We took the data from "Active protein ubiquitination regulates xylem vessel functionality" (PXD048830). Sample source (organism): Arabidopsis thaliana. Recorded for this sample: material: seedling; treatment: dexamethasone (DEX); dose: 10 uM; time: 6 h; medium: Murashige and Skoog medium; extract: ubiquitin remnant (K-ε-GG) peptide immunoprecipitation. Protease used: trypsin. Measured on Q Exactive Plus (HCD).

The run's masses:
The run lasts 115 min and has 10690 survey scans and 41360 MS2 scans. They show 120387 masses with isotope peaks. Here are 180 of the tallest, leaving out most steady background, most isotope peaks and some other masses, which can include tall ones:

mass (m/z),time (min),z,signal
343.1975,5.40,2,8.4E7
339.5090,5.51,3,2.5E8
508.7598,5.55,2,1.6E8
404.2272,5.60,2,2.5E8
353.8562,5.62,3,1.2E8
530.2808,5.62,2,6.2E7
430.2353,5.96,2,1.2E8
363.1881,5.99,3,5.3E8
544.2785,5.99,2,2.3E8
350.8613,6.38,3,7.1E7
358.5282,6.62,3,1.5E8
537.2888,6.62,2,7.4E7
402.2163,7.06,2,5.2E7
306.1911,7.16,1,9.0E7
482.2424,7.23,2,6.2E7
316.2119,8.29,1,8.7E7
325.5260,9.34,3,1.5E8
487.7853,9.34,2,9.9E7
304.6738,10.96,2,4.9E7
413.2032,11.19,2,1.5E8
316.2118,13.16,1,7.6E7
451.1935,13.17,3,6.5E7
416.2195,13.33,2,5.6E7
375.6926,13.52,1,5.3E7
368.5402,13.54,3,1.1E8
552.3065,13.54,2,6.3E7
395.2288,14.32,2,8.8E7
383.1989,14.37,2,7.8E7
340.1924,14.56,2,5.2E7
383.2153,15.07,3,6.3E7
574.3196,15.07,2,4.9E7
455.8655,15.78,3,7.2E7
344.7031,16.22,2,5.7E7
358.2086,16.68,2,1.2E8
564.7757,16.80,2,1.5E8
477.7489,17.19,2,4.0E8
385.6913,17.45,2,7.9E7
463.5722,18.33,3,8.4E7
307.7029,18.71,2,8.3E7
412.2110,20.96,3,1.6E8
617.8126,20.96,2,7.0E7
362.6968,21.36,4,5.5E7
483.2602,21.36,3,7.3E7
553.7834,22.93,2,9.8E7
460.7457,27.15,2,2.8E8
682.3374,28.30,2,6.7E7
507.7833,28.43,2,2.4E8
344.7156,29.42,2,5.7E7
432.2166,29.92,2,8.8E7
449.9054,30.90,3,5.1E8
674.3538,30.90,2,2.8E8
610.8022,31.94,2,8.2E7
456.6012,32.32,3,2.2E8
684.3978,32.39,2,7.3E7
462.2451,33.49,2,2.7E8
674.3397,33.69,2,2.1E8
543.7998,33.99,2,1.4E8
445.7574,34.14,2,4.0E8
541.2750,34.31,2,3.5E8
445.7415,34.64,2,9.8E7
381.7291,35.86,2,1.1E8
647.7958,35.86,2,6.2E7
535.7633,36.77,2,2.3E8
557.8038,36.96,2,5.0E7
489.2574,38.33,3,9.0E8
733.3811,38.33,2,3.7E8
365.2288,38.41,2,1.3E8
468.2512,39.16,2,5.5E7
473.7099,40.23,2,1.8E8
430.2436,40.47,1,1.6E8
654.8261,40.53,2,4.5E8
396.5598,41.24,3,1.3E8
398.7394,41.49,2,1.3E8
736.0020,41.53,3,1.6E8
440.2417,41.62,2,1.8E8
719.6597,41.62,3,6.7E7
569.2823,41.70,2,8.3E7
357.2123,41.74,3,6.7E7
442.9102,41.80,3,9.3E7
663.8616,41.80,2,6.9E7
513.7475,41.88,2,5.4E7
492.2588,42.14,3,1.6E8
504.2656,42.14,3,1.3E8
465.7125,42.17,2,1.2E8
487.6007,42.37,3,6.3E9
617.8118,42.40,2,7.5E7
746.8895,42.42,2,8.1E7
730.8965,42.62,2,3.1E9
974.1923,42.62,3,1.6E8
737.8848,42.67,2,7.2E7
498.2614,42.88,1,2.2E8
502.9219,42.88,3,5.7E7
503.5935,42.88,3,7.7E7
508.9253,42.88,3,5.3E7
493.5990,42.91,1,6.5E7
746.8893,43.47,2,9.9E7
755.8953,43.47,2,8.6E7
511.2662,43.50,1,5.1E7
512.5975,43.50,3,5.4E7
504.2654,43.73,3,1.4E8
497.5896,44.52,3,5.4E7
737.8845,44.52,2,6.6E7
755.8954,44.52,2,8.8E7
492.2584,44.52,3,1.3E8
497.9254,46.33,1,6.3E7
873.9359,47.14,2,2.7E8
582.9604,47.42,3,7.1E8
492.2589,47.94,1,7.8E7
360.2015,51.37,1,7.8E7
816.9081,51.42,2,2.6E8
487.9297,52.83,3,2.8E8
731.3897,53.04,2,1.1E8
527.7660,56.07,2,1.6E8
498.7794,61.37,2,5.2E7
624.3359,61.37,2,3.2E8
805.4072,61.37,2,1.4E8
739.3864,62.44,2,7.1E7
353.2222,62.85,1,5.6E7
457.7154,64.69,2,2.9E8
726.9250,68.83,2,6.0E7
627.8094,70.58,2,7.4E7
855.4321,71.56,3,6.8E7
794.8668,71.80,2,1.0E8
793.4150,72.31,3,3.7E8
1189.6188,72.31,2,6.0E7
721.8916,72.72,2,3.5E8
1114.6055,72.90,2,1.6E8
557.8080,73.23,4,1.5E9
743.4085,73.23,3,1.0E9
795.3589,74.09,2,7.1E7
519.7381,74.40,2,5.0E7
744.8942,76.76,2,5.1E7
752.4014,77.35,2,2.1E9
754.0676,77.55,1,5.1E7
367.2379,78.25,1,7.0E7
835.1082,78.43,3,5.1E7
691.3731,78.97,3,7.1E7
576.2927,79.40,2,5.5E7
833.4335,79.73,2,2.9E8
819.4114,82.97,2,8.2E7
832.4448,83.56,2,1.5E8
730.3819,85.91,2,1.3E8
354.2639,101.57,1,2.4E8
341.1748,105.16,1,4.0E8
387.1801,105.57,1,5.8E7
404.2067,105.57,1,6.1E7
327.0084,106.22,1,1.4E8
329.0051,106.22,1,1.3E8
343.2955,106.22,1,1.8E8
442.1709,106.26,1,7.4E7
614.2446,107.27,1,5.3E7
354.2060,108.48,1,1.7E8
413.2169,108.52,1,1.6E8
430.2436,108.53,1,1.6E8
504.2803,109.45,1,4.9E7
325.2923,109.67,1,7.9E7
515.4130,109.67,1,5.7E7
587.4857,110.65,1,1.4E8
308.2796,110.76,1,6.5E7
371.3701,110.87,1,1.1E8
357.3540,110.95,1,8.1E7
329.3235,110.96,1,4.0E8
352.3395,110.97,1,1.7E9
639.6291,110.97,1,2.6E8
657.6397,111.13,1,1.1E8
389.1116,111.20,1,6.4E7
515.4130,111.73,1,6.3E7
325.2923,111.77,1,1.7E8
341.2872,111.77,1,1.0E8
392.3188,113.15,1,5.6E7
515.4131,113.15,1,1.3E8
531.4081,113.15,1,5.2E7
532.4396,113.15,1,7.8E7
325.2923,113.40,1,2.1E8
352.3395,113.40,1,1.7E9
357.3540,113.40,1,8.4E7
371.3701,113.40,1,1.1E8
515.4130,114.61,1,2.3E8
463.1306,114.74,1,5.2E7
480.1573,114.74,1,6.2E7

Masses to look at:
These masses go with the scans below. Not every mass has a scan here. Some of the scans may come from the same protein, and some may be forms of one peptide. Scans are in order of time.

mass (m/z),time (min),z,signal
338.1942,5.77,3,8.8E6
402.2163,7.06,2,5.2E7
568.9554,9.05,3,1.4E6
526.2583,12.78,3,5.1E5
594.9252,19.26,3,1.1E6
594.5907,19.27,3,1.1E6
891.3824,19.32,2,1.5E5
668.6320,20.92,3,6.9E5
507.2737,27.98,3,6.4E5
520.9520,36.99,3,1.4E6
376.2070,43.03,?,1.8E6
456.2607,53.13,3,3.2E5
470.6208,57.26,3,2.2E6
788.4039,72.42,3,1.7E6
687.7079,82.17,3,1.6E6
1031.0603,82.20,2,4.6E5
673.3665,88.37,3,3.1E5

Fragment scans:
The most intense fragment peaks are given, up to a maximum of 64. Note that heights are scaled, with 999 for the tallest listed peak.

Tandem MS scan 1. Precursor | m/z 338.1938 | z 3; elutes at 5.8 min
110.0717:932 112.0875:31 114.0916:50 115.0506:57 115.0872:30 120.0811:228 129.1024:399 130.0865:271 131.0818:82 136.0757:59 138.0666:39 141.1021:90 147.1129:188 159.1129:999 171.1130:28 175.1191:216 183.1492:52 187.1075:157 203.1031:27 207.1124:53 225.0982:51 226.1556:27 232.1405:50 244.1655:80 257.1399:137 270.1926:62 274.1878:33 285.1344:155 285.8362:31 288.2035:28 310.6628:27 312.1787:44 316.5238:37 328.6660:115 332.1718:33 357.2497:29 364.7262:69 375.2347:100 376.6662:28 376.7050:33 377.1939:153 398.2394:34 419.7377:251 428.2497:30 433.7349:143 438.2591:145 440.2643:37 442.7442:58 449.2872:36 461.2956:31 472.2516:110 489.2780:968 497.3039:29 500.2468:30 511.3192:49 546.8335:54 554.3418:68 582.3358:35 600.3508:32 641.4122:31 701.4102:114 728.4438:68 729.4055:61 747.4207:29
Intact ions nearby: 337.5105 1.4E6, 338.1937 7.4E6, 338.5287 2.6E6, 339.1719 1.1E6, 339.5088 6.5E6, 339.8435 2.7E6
Ions assigned:
- immonium H, 110.0717
- immonium R-NH3, 112.0875
- immonium F, 120.0811
- y1-H2O, 129.1024
- y1-NH3, 130.0865
- y1, 147.1129
- a2, 257.1399
- b2, 285.1344
- b5²⁺, 328.6660
- y3, 357.2497
- y6²⁺, 364.7262
- b6²⁺, 377.1939
- b7²⁺, 433.7349
- y7²⁺, 438.2591
- y5, 641.4122
- y6, 728.4438
Proposed sequence: HFSQRPIK
Probability: 99%

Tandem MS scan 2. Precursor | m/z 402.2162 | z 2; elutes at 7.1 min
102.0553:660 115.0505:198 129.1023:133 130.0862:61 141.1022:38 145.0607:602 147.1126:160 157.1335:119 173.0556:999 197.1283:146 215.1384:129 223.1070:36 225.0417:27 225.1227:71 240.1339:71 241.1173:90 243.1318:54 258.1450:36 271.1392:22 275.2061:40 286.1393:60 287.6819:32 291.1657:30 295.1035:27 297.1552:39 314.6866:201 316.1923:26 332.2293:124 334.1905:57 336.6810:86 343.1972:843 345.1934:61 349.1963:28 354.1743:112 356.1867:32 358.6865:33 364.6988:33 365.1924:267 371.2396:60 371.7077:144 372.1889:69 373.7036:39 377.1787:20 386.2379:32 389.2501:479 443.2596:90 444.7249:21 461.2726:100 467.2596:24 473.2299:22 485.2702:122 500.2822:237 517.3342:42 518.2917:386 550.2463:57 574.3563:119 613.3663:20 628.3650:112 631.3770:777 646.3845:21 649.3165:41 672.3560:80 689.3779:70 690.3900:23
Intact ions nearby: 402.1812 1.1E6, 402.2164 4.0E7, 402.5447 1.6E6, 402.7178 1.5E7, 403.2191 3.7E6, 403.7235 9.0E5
Ions assigned:
- immonium E, 102.0553
- y1-H2O, 129.1023
- y1-NH3, 130.0862
- a2, 145.0607
- y1, 147.1126
- b2, 173.0556
- internal IE-CO, 215.1384
- internal IE-H2O, 225.1227
- internal IE, 243.1318
- a3, 258.1450
- b3, 286.1393
- y5²⁺, 316.1923
- internal EKN-H2O, 354.1743
- y6-H2O²⁺, 364.6988
- y6-NH3²⁺, 365.1924
- y3-H2O, 371.2396
- internal EKN, 372.1889
- y6²⁺, 373.7036
- y3, 389.2501
- internal IEKN, 485.2702
- y4-H2O, 500.2822
- y4, 518.2917
- y5-H2O, 613.3663
- y5, 631.3770
Proposed sequence: GDIEKNK
Probability: 80%

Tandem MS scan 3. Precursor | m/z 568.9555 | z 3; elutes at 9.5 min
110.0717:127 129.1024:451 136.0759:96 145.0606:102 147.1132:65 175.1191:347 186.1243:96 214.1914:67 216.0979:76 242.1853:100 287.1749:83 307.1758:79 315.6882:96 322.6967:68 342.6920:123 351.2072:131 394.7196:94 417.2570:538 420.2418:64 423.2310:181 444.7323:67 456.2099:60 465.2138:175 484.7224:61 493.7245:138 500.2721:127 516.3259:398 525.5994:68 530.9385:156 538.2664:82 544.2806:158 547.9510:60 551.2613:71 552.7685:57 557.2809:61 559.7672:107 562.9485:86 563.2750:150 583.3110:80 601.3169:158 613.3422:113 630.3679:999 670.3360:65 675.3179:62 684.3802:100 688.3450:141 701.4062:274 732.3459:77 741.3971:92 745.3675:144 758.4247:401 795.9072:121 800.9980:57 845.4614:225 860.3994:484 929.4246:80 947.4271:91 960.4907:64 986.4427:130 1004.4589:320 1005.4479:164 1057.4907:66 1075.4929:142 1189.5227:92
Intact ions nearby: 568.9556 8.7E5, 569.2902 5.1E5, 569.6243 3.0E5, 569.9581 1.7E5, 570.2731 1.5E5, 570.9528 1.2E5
Ions assigned:
- internal SG, 145.0606
- y1, 175.1191
- a2, 214.1914
- internal SGA, 216.0979
- b2, 242.1853
- y4-NH3²⁺, 307.1758
- y4²⁺, 315.6882
- y5-NH3²⁺, 342.6920
- y5²⁺, 351.2072
- y2, 417.2570
- y7²⁺, 423.2310
- b9-H2O²⁺, 465.2138
- b10-H2O²⁺, 493.7245
- b4, 500.2721
- y3, 516.3259
- y10²⁺, 552.7685
- precursor-H2O³⁺, 562.9485
- precursor-NH3³⁺, 563.2750
- b5-H2O, 583.3110
- b5, 601.3169
- y4-NH3, 613.3422
- y4, 630.3679
- b6-H2O, 670.3360
- y5-NH3, 684.3802
- b6, 688.3450
- y5, 701.4062
- y13²⁺, 732.3459
- y6-NH3, 741.3971
- b7, 745.3675
- y6, 758.4247
- y7, 845.4614
- b8, 860.3994
- b9-H2O, 929.4246
- b9, 947.4271
- y8, 960.4907
- b10-H2O, 986.4427
- b10, 1004.4589
- b11-H2O, 1057.4907
- b11, 1075.4929
- b12, 1189.5227
Proposed sequence: KLEETSGDSGANVK(+114.04)R
Probability: 99%

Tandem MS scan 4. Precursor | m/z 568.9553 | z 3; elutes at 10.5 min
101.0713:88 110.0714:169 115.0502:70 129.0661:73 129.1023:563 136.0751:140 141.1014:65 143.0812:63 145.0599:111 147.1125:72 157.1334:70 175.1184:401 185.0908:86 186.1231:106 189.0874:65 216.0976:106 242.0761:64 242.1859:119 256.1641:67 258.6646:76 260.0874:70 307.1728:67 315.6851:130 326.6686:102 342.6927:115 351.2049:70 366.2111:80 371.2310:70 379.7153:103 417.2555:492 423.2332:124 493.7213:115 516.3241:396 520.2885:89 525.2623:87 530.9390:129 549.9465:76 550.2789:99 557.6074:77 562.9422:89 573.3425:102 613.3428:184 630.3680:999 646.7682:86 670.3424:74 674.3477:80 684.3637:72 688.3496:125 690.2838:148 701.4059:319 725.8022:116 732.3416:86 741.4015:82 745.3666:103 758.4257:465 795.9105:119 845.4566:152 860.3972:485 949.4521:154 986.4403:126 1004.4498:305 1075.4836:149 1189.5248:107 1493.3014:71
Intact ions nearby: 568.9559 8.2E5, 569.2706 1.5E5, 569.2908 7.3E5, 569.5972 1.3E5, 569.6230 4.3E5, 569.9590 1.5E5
Same precursor as scan 3. Recurring here: that scan's y4, y4²⁺, y5, y5²⁺, y6, y7, y7²⁺ and y13²⁺.
Ions assigned:
- internal GA-CO, 101.0713
- internal GA, 129.0661
- internal SG, 145.0599
- y1, 175.1184
- internal TS, 189.0874
- internal SGA, 216.0976
- internal SGD-H2O, 242.0761
- b2, 242.1859
- y3²⁺, 258.6646
- internal SGD, 260.0874
- y4-NH3²⁺, 307.1728
- y4²⁺, 315.6851
- y5-NH3²⁺, 342.6927
- y5²⁺, 351.2049
- b3, 371.2310
- y6²⁺, 379.7153
- y2, 417.2555
- y7²⁺, 423.2332
- b10-H2O²⁺, 493.7213
- y3, 516.3241
- y4-NH3, 613.3428
- y4, 630.3680
- b6-H2O, 670.3424
- b6, 688.3496
- y5, 701.4059
- y13²⁺, 732.3416
- y6-NH3, 741.4015
- b7, 745.3666
- y6, 758.4257
- y7, 845.4566
- b8, 860.3972
- b10-H2O, 986.4403
- b10, 1004.4498
- b11, 1075.4836
- b12, 1189.5248
Proposed sequence: KLEETSGDSGANVK(+114.04)R
Probability: 99%

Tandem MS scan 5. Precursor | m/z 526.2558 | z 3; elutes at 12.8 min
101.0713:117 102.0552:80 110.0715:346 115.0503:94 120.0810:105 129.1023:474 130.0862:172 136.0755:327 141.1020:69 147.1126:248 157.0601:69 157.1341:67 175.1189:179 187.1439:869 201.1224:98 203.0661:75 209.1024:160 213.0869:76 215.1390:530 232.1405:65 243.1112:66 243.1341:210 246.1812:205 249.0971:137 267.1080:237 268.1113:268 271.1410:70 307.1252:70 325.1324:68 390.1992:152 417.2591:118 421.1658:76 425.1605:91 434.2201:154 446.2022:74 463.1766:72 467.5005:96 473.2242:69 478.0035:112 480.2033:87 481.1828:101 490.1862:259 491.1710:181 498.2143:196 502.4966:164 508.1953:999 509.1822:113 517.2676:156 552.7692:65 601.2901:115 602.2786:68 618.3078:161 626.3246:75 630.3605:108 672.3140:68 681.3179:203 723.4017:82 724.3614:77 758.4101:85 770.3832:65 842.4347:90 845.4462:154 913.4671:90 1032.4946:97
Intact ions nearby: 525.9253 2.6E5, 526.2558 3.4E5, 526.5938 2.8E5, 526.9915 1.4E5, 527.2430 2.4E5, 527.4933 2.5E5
Against scan 4, the neutral mass is about 128.10 Da lighter. The peaks in common include that scan's y1, y2, y4 and y7. Shifted by that mass: scan 4's b3 to 243.1341 (b2 here).
Ions assigned:
- immonium E, 102.0552
- y1, 175.1189
- a2, 215.1390
- b2, 243.1341
- y2, 417.2591
- b4, 473.2242
- y10²⁺, 552.7692
- y4, 630.3605
- y7, 845.4462
Proposed sequence: LEETSGDSGANVK(+114.04)R
Probability: 90%

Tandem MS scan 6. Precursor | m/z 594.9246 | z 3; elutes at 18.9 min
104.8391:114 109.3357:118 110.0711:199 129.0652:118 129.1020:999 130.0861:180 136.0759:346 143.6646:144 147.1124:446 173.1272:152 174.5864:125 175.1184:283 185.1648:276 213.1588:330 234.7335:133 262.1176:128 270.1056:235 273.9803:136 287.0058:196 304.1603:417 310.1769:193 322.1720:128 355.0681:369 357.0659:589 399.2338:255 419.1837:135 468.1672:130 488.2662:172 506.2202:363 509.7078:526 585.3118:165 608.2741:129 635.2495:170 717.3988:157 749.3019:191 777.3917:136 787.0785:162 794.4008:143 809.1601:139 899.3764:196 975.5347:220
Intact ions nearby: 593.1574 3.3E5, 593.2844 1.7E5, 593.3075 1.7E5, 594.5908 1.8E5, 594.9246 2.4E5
Ions assigned:
- a2, 129.1020
- immonium Y, 136.0759
- y1, 175.1184
- internal DPG, 270.1056
- y2, 304.1603
- b3, 399.2338
- y3, 419.1837
- y4, 506.2202
- y9²⁺, 509.7078
- y6, 749.3019
Proposed sequence: GVK(+114.04)YSDPGDNESDER picked at isotope +1
Probability: 99%

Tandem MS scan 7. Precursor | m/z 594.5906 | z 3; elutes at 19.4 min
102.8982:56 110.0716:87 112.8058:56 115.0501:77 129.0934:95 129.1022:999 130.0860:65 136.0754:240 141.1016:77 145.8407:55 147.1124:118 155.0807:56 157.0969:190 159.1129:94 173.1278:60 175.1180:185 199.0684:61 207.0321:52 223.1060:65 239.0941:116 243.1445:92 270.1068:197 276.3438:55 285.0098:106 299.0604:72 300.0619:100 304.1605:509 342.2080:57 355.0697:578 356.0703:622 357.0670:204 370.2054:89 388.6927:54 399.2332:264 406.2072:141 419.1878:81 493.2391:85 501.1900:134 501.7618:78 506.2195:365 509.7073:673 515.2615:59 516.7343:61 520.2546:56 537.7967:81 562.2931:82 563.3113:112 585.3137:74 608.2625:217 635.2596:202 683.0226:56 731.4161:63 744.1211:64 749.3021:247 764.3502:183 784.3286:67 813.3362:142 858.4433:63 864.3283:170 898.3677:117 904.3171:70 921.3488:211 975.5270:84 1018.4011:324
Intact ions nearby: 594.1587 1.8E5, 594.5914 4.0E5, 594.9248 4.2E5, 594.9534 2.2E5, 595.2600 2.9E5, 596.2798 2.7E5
Ions assigned:
- a2, 129.1022
- immonium Y, 136.0754
- internal PG, 155.0807
- b2, 157.0969
- y1, 175.1180
- internal DPG, 270.1068
- y2, 304.1605
- b3, 399.2332
- internal K(+114.04)Y, 406.2072
- y3, 419.1878
- internal K(+114.04)YS, 493.2391
- y9-NH3²⁺, 501.1900
- y4, 506.2195
- y9²⁺, 509.7073
- b4, 562.2931
- internal K(+114.04)YSD, 608.2625
- y5, 635.2596
- y6, 749.3021
- b6, 764.3502
- y13²⁺, 813.3362
- y7, 864.3283
- y8-NH3, 904.3171
- y8, 921.3488
- y9, 1018.4011
Proposed sequence: GVK(+114.04)YSDPGDNESDER
Probability: 99%

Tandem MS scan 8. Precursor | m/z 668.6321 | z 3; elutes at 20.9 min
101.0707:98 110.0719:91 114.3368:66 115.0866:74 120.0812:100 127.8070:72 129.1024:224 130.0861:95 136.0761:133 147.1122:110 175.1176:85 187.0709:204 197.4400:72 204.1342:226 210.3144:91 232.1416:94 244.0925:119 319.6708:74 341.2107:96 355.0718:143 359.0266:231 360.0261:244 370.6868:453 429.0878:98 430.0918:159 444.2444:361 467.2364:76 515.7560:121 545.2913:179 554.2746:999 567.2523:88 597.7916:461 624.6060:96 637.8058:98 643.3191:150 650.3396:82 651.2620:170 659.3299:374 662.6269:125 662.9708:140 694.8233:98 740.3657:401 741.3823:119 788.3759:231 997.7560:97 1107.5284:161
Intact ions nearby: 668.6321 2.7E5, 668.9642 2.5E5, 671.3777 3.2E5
Ions assigned:
- a1, 101.0707
- y1-H2O, 129.1024
- y1-NH3, 130.0861
- y1, 147.1122
- b2, 244.0925
- y4, 444.2444
- y8²⁺, 515.7560
- y5, 545.2913
- precursor-H2O³⁺, 662.6269
- y7, 788.3759
Proposed sequence: QDGEGEATDAK(+114.04)NETPAEK
Probability: 90%

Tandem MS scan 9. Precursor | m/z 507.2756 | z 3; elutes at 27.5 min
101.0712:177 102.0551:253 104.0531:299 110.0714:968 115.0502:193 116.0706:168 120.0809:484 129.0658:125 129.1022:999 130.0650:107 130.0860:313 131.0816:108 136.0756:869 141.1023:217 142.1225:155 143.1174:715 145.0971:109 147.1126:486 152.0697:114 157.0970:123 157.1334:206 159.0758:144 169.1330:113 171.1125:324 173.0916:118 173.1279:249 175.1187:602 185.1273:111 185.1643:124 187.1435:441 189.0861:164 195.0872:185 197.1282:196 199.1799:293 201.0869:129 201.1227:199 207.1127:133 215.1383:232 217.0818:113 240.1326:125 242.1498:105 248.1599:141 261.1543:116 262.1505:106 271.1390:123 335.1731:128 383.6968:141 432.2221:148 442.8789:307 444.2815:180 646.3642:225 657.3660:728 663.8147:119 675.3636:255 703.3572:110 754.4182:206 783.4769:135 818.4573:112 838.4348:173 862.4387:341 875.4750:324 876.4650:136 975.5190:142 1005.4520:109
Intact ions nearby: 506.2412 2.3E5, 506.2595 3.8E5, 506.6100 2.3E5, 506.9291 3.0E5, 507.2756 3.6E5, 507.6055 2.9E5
Ions assigned:
- immonium Q, 101.0712
- immonium M, 104.0531
- y1, 175.1187
- b5²⁺, 335.1731
- b6²⁺, 383.6968
- b7²⁺, 432.2221
- y11²⁺, 646.3642
- y6, 657.3660
- y7, 754.4182
Proposed sequence: MPTK(+114.04)PPPPSQAVR
Probability: 90%

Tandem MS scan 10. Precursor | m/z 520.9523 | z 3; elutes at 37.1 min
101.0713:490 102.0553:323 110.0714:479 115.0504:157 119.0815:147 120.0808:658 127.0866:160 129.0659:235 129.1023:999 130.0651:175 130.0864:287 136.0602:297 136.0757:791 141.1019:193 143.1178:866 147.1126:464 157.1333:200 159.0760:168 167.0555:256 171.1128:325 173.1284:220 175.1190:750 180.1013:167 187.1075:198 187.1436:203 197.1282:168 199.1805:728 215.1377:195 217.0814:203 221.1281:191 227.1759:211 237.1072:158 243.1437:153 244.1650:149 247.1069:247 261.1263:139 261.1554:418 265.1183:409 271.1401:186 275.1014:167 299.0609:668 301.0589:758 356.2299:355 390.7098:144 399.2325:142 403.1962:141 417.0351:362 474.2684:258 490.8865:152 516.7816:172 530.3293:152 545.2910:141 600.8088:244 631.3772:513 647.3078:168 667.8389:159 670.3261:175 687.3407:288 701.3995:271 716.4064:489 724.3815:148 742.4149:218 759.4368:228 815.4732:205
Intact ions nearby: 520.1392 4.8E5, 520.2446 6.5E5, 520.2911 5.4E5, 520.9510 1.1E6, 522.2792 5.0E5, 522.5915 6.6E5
Ions assigned:
- y1-H2O, 129.1023
- y1-NH3, 130.0864
- y1, 147.1126
- a2, 199.1805
- b2, 227.1759
- y2-H2O, 243.1437
- y2, 261.1554
- y4, 474.2684
- b6, 647.3078
- y11²⁺, 667.8389
- y5, 716.4064
- y12²⁺, 724.3815
- y6, 815.4732
Proposed sequence: ILM(+15.99)GTDVVK(+114.04)NVNK
Probability: 99%

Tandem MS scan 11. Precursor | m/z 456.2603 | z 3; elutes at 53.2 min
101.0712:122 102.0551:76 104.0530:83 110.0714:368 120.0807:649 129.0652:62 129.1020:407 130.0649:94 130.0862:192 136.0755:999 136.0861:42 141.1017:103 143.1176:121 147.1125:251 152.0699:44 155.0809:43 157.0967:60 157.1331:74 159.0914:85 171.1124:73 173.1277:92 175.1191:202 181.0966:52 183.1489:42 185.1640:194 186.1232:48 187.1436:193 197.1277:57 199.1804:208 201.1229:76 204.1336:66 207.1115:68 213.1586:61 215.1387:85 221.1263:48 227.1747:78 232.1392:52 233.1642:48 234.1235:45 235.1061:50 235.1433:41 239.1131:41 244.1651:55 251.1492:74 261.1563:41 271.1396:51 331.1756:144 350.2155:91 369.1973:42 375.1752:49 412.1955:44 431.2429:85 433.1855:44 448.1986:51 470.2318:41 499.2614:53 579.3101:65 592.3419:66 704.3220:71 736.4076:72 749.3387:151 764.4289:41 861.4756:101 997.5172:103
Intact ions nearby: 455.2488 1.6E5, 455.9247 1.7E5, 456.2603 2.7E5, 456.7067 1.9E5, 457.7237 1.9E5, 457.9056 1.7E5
Ions assigned: nothing assigned
Proposed sequence: unidentified

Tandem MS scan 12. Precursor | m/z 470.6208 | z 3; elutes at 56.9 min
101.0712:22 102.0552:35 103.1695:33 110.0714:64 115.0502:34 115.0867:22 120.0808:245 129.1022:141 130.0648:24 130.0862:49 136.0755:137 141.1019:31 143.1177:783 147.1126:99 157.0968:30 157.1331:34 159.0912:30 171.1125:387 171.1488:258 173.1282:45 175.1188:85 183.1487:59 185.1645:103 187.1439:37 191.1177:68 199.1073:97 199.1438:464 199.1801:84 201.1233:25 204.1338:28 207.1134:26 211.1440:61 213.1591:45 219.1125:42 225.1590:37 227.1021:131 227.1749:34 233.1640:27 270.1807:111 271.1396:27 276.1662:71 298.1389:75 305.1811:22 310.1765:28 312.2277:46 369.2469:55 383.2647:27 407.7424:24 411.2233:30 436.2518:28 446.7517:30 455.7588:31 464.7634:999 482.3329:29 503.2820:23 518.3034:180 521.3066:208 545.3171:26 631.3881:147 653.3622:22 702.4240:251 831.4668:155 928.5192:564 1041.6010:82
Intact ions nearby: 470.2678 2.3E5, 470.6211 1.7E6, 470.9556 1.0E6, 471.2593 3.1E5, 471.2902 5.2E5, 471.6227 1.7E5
Ions assigned:
- immonium E, 102.0552
- a2, 143.1177
- b2, 171.1125
- internal VV-CO, 171.1488
- y1, 175.1188
- internal LP-CO, 183.1487
- internal VL-CO, 185.1645
- internal PE-CO, 199.1073
- internal VV, 199.1438
- internal LP, 211.1440
- internal VL, 213.1591
- internal PE, 227.1021
- b3, 270.1807
- y2, 276.1662
- internal PEA, 298.1389
- internal VVL, 312.2277
- b4, 369.2469
- internal LPEA, 411.2233
- y7-H2O²⁺, 455.7588
- y7²⁺, 464.7634
- b5, 482.3329
- y3, 518.3034
- y8²⁺, 521.3066
- y4, 631.3881
- internal PEALK(+114.04), 653.3622
- y5, 702.4240
- y6, 831.4668
- y7, 928.5192
- y8, 1041.6010
Proposed sequence: AVVVLPEALK(+114.04)TR
Probability: 99%

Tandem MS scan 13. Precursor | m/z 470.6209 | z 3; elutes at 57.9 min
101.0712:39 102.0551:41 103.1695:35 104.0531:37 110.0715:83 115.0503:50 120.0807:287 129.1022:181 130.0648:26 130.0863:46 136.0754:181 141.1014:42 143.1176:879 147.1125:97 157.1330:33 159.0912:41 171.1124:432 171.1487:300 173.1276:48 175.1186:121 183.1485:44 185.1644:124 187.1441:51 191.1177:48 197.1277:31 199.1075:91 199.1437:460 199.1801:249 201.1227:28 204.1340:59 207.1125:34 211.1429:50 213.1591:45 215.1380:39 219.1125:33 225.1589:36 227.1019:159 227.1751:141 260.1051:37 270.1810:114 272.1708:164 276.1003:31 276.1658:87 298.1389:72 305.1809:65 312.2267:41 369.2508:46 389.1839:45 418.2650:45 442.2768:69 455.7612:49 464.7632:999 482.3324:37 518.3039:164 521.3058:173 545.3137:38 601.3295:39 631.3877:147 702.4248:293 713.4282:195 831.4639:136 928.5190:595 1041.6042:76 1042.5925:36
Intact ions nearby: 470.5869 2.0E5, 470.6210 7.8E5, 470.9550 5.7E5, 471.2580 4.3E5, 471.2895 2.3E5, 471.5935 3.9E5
The same precursor as scan 12. The peaks in common include scan 12's y3, y4, y5, y6, y7, y7²⁺, y8 and y8²⁺.
Ions assigned:
- immonium E, 102.0551
- a2, 143.1176
- b2, 171.1124
- internal VV-CO, 171.1487
- y1, 175.1186
- internal LP-CO, 183.1485
- internal VL-CO, 185.1644
- internal PE-CO, 199.1075
- internal VV, 199.1437
- internal LP, 211.1429
- internal VL, 213.1591
- internal PE, 227.1019
- b3, 270.1810
- y2, 276.1658
- internal PEA, 298.1389
- internal VVL, 312.2267
- b4, 369.2508
- y7-H2O²⁺, 455.7612
- y7²⁺, 464.7632
- b5, 482.3324
- y3, 518.3039
- y8²⁺, 521.3058
- y4, 631.3877
- y5, 702.4248
- y6, 831.4639
- y7, 928.5190
- y8, 1041.6042
Proposed sequence: AVVVLPEALK(+114.04)TR
Probability: 99%

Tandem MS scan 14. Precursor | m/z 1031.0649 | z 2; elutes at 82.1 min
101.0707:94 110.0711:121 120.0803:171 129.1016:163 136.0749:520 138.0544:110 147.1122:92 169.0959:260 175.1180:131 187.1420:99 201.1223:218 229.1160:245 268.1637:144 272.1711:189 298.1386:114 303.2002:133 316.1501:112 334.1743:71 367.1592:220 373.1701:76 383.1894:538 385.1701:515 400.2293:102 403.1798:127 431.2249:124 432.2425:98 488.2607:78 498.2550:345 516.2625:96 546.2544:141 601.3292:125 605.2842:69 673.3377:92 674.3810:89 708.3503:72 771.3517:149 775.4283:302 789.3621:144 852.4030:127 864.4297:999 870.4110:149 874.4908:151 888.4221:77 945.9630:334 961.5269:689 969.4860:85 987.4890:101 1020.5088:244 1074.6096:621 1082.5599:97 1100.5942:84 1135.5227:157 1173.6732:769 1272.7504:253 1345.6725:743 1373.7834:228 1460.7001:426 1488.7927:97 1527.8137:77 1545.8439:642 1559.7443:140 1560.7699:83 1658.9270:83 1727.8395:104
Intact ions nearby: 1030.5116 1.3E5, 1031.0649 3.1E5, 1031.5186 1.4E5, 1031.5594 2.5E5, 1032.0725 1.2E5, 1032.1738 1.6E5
Ions assigned:
- y1-H2O, 129.1016
- y1, 147.1122
- a2, 201.1223
- b2, 229.1160
- b3-H2O, 298.1386
- y3, 303.2002
- b3, 316.1501
- internal SIGD, 373.1701
- b4-H2O, 385.1701
- b4, 403.1798
- y4, 432.2425
- b5-H2O, 498.2550
- b5, 516.2625
- y5, 674.3810
- b8-H2O, 771.3517
- y6, 775.4283
- b8, 789.3621
- b9-H2O, 870.4110
- y7, 874.4908
- b9, 888.4221
- y8, 961.5269
- b10-H2O, 969.4860
- b10, 987.4890
- y9, 1074.6096
- b11-H2O, 1082.5599
- b11, 1100.5942
- y10, 1173.6732
- y11, 1272.7504
- y12, 1373.7834
- y13, 1488.7927
- y14-H2O, 1527.8137
- y14, 1545.8439
- y15, 1658.9270
Proposed sequence: DLSSIGDTVVISVTK(+114.04)EGVK
Probability: 90%

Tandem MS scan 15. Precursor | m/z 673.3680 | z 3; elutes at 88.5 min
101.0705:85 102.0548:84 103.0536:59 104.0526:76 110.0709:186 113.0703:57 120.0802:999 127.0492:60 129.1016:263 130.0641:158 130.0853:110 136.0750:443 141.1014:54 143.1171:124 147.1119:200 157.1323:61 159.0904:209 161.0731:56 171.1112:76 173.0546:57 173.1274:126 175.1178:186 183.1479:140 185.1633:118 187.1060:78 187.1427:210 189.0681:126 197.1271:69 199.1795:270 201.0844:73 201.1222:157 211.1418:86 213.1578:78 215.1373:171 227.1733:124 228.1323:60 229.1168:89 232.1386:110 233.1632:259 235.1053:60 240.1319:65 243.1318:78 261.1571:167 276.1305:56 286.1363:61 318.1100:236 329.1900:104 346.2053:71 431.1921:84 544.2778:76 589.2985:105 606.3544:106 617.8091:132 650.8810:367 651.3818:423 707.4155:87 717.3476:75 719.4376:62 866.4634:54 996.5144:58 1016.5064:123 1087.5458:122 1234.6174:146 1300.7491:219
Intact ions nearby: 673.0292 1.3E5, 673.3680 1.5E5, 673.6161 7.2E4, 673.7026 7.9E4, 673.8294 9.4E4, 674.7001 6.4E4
Ions assigned:
- immonium Q, 101.0705
- immonium E, 102.0548
- immonium M, 104.0526
- immonium F, 120.0802
- y1-H2O, 129.1016
- y1-NH3, 130.0853
- y1, 147.1119
- b2, 173.0546
- b3, 286.1363
- internal GME, 318.1100
- y3, 346.2053
- internal LGME, 431.1921
- y5, 606.3544
- y10²⁺, 650.8810
- y10²⁺ M+1, 651.3818
- y11²⁺, 707.4155
- y6, 719.4376
- y10, 1300.7491
Proposed sequence: GDLGMEIPIEK(+114.04)IFLAQK picked at isotope +2
Probability: 99%

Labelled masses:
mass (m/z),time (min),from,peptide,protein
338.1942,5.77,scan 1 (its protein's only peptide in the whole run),HFSQRPIK,RPL36AA (rests on one peptide)
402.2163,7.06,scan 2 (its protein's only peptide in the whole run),GDIEKNK (uncertain),"SWEET10, if the peptide is right (rests on one peptide)"
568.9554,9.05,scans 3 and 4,KLEETSGDSGANVK(+114.04)R,VHA-G1
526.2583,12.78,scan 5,LEETSGDSGANVK(+114.04)R,VHA-G1
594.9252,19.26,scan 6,GVK(+114.04)YSDPGDNESDER picked at isotope +1,RPT2
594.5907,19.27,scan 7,GVK(+114.04)YSDPGDNESDER,RPT2
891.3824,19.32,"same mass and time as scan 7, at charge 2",GVK(+114.04)YSDPGDNESDER,RPT2
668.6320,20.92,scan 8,QDGEGEATDAK(+114.04)NETPAEK,RGGB
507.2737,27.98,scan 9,MPTK(+114.04)PPPPSQAVR,RGGB
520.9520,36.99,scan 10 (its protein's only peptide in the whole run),ILM(+15.99)GTDVVK(+114.04)NVNK,ALPHA-ADR (or a close relative) (rests on one peptide)
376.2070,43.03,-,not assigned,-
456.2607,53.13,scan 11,not assigned,-
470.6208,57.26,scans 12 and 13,AVVVLPEALK(+114.04)TR,RPT2
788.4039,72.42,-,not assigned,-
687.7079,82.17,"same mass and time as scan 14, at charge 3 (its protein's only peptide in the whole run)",DLSSIGDTVVISVTK(+114.04)EGVK,PCNA (or a close relative) (rests on one peptide)
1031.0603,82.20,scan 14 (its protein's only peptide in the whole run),DLSSIGDTVVISVTK(+114.04)EGVK,PCNA (or a close relative) (rests on one peptide)
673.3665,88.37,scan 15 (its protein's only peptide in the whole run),GDLGMEIPIEK(+114.04)IFLAQK picked at isotope +2,Pyruvate kinase (A0A178UH02) (rests on one peptide)

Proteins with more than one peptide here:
- Scans 3, 4 and 5: 2 peptides of V-type proton ATPase subunit G1 (VHA-G1, O82628). These scans cover residues 60-74 of its 110 residues.
- Scans 6, 7, 12 and 13: 2 peptides of Root phototropism protein 2 (RPT2, Q682S0). These scans cover residues 241-255 and 481-492 of its 593 residues.
- Scans 8 and 9: 2 peptides of RGG repeats nuclear RNA binding protein B (RGGB, O23593). These scans cover residues 40-52 and 189-206 of its 360 residues.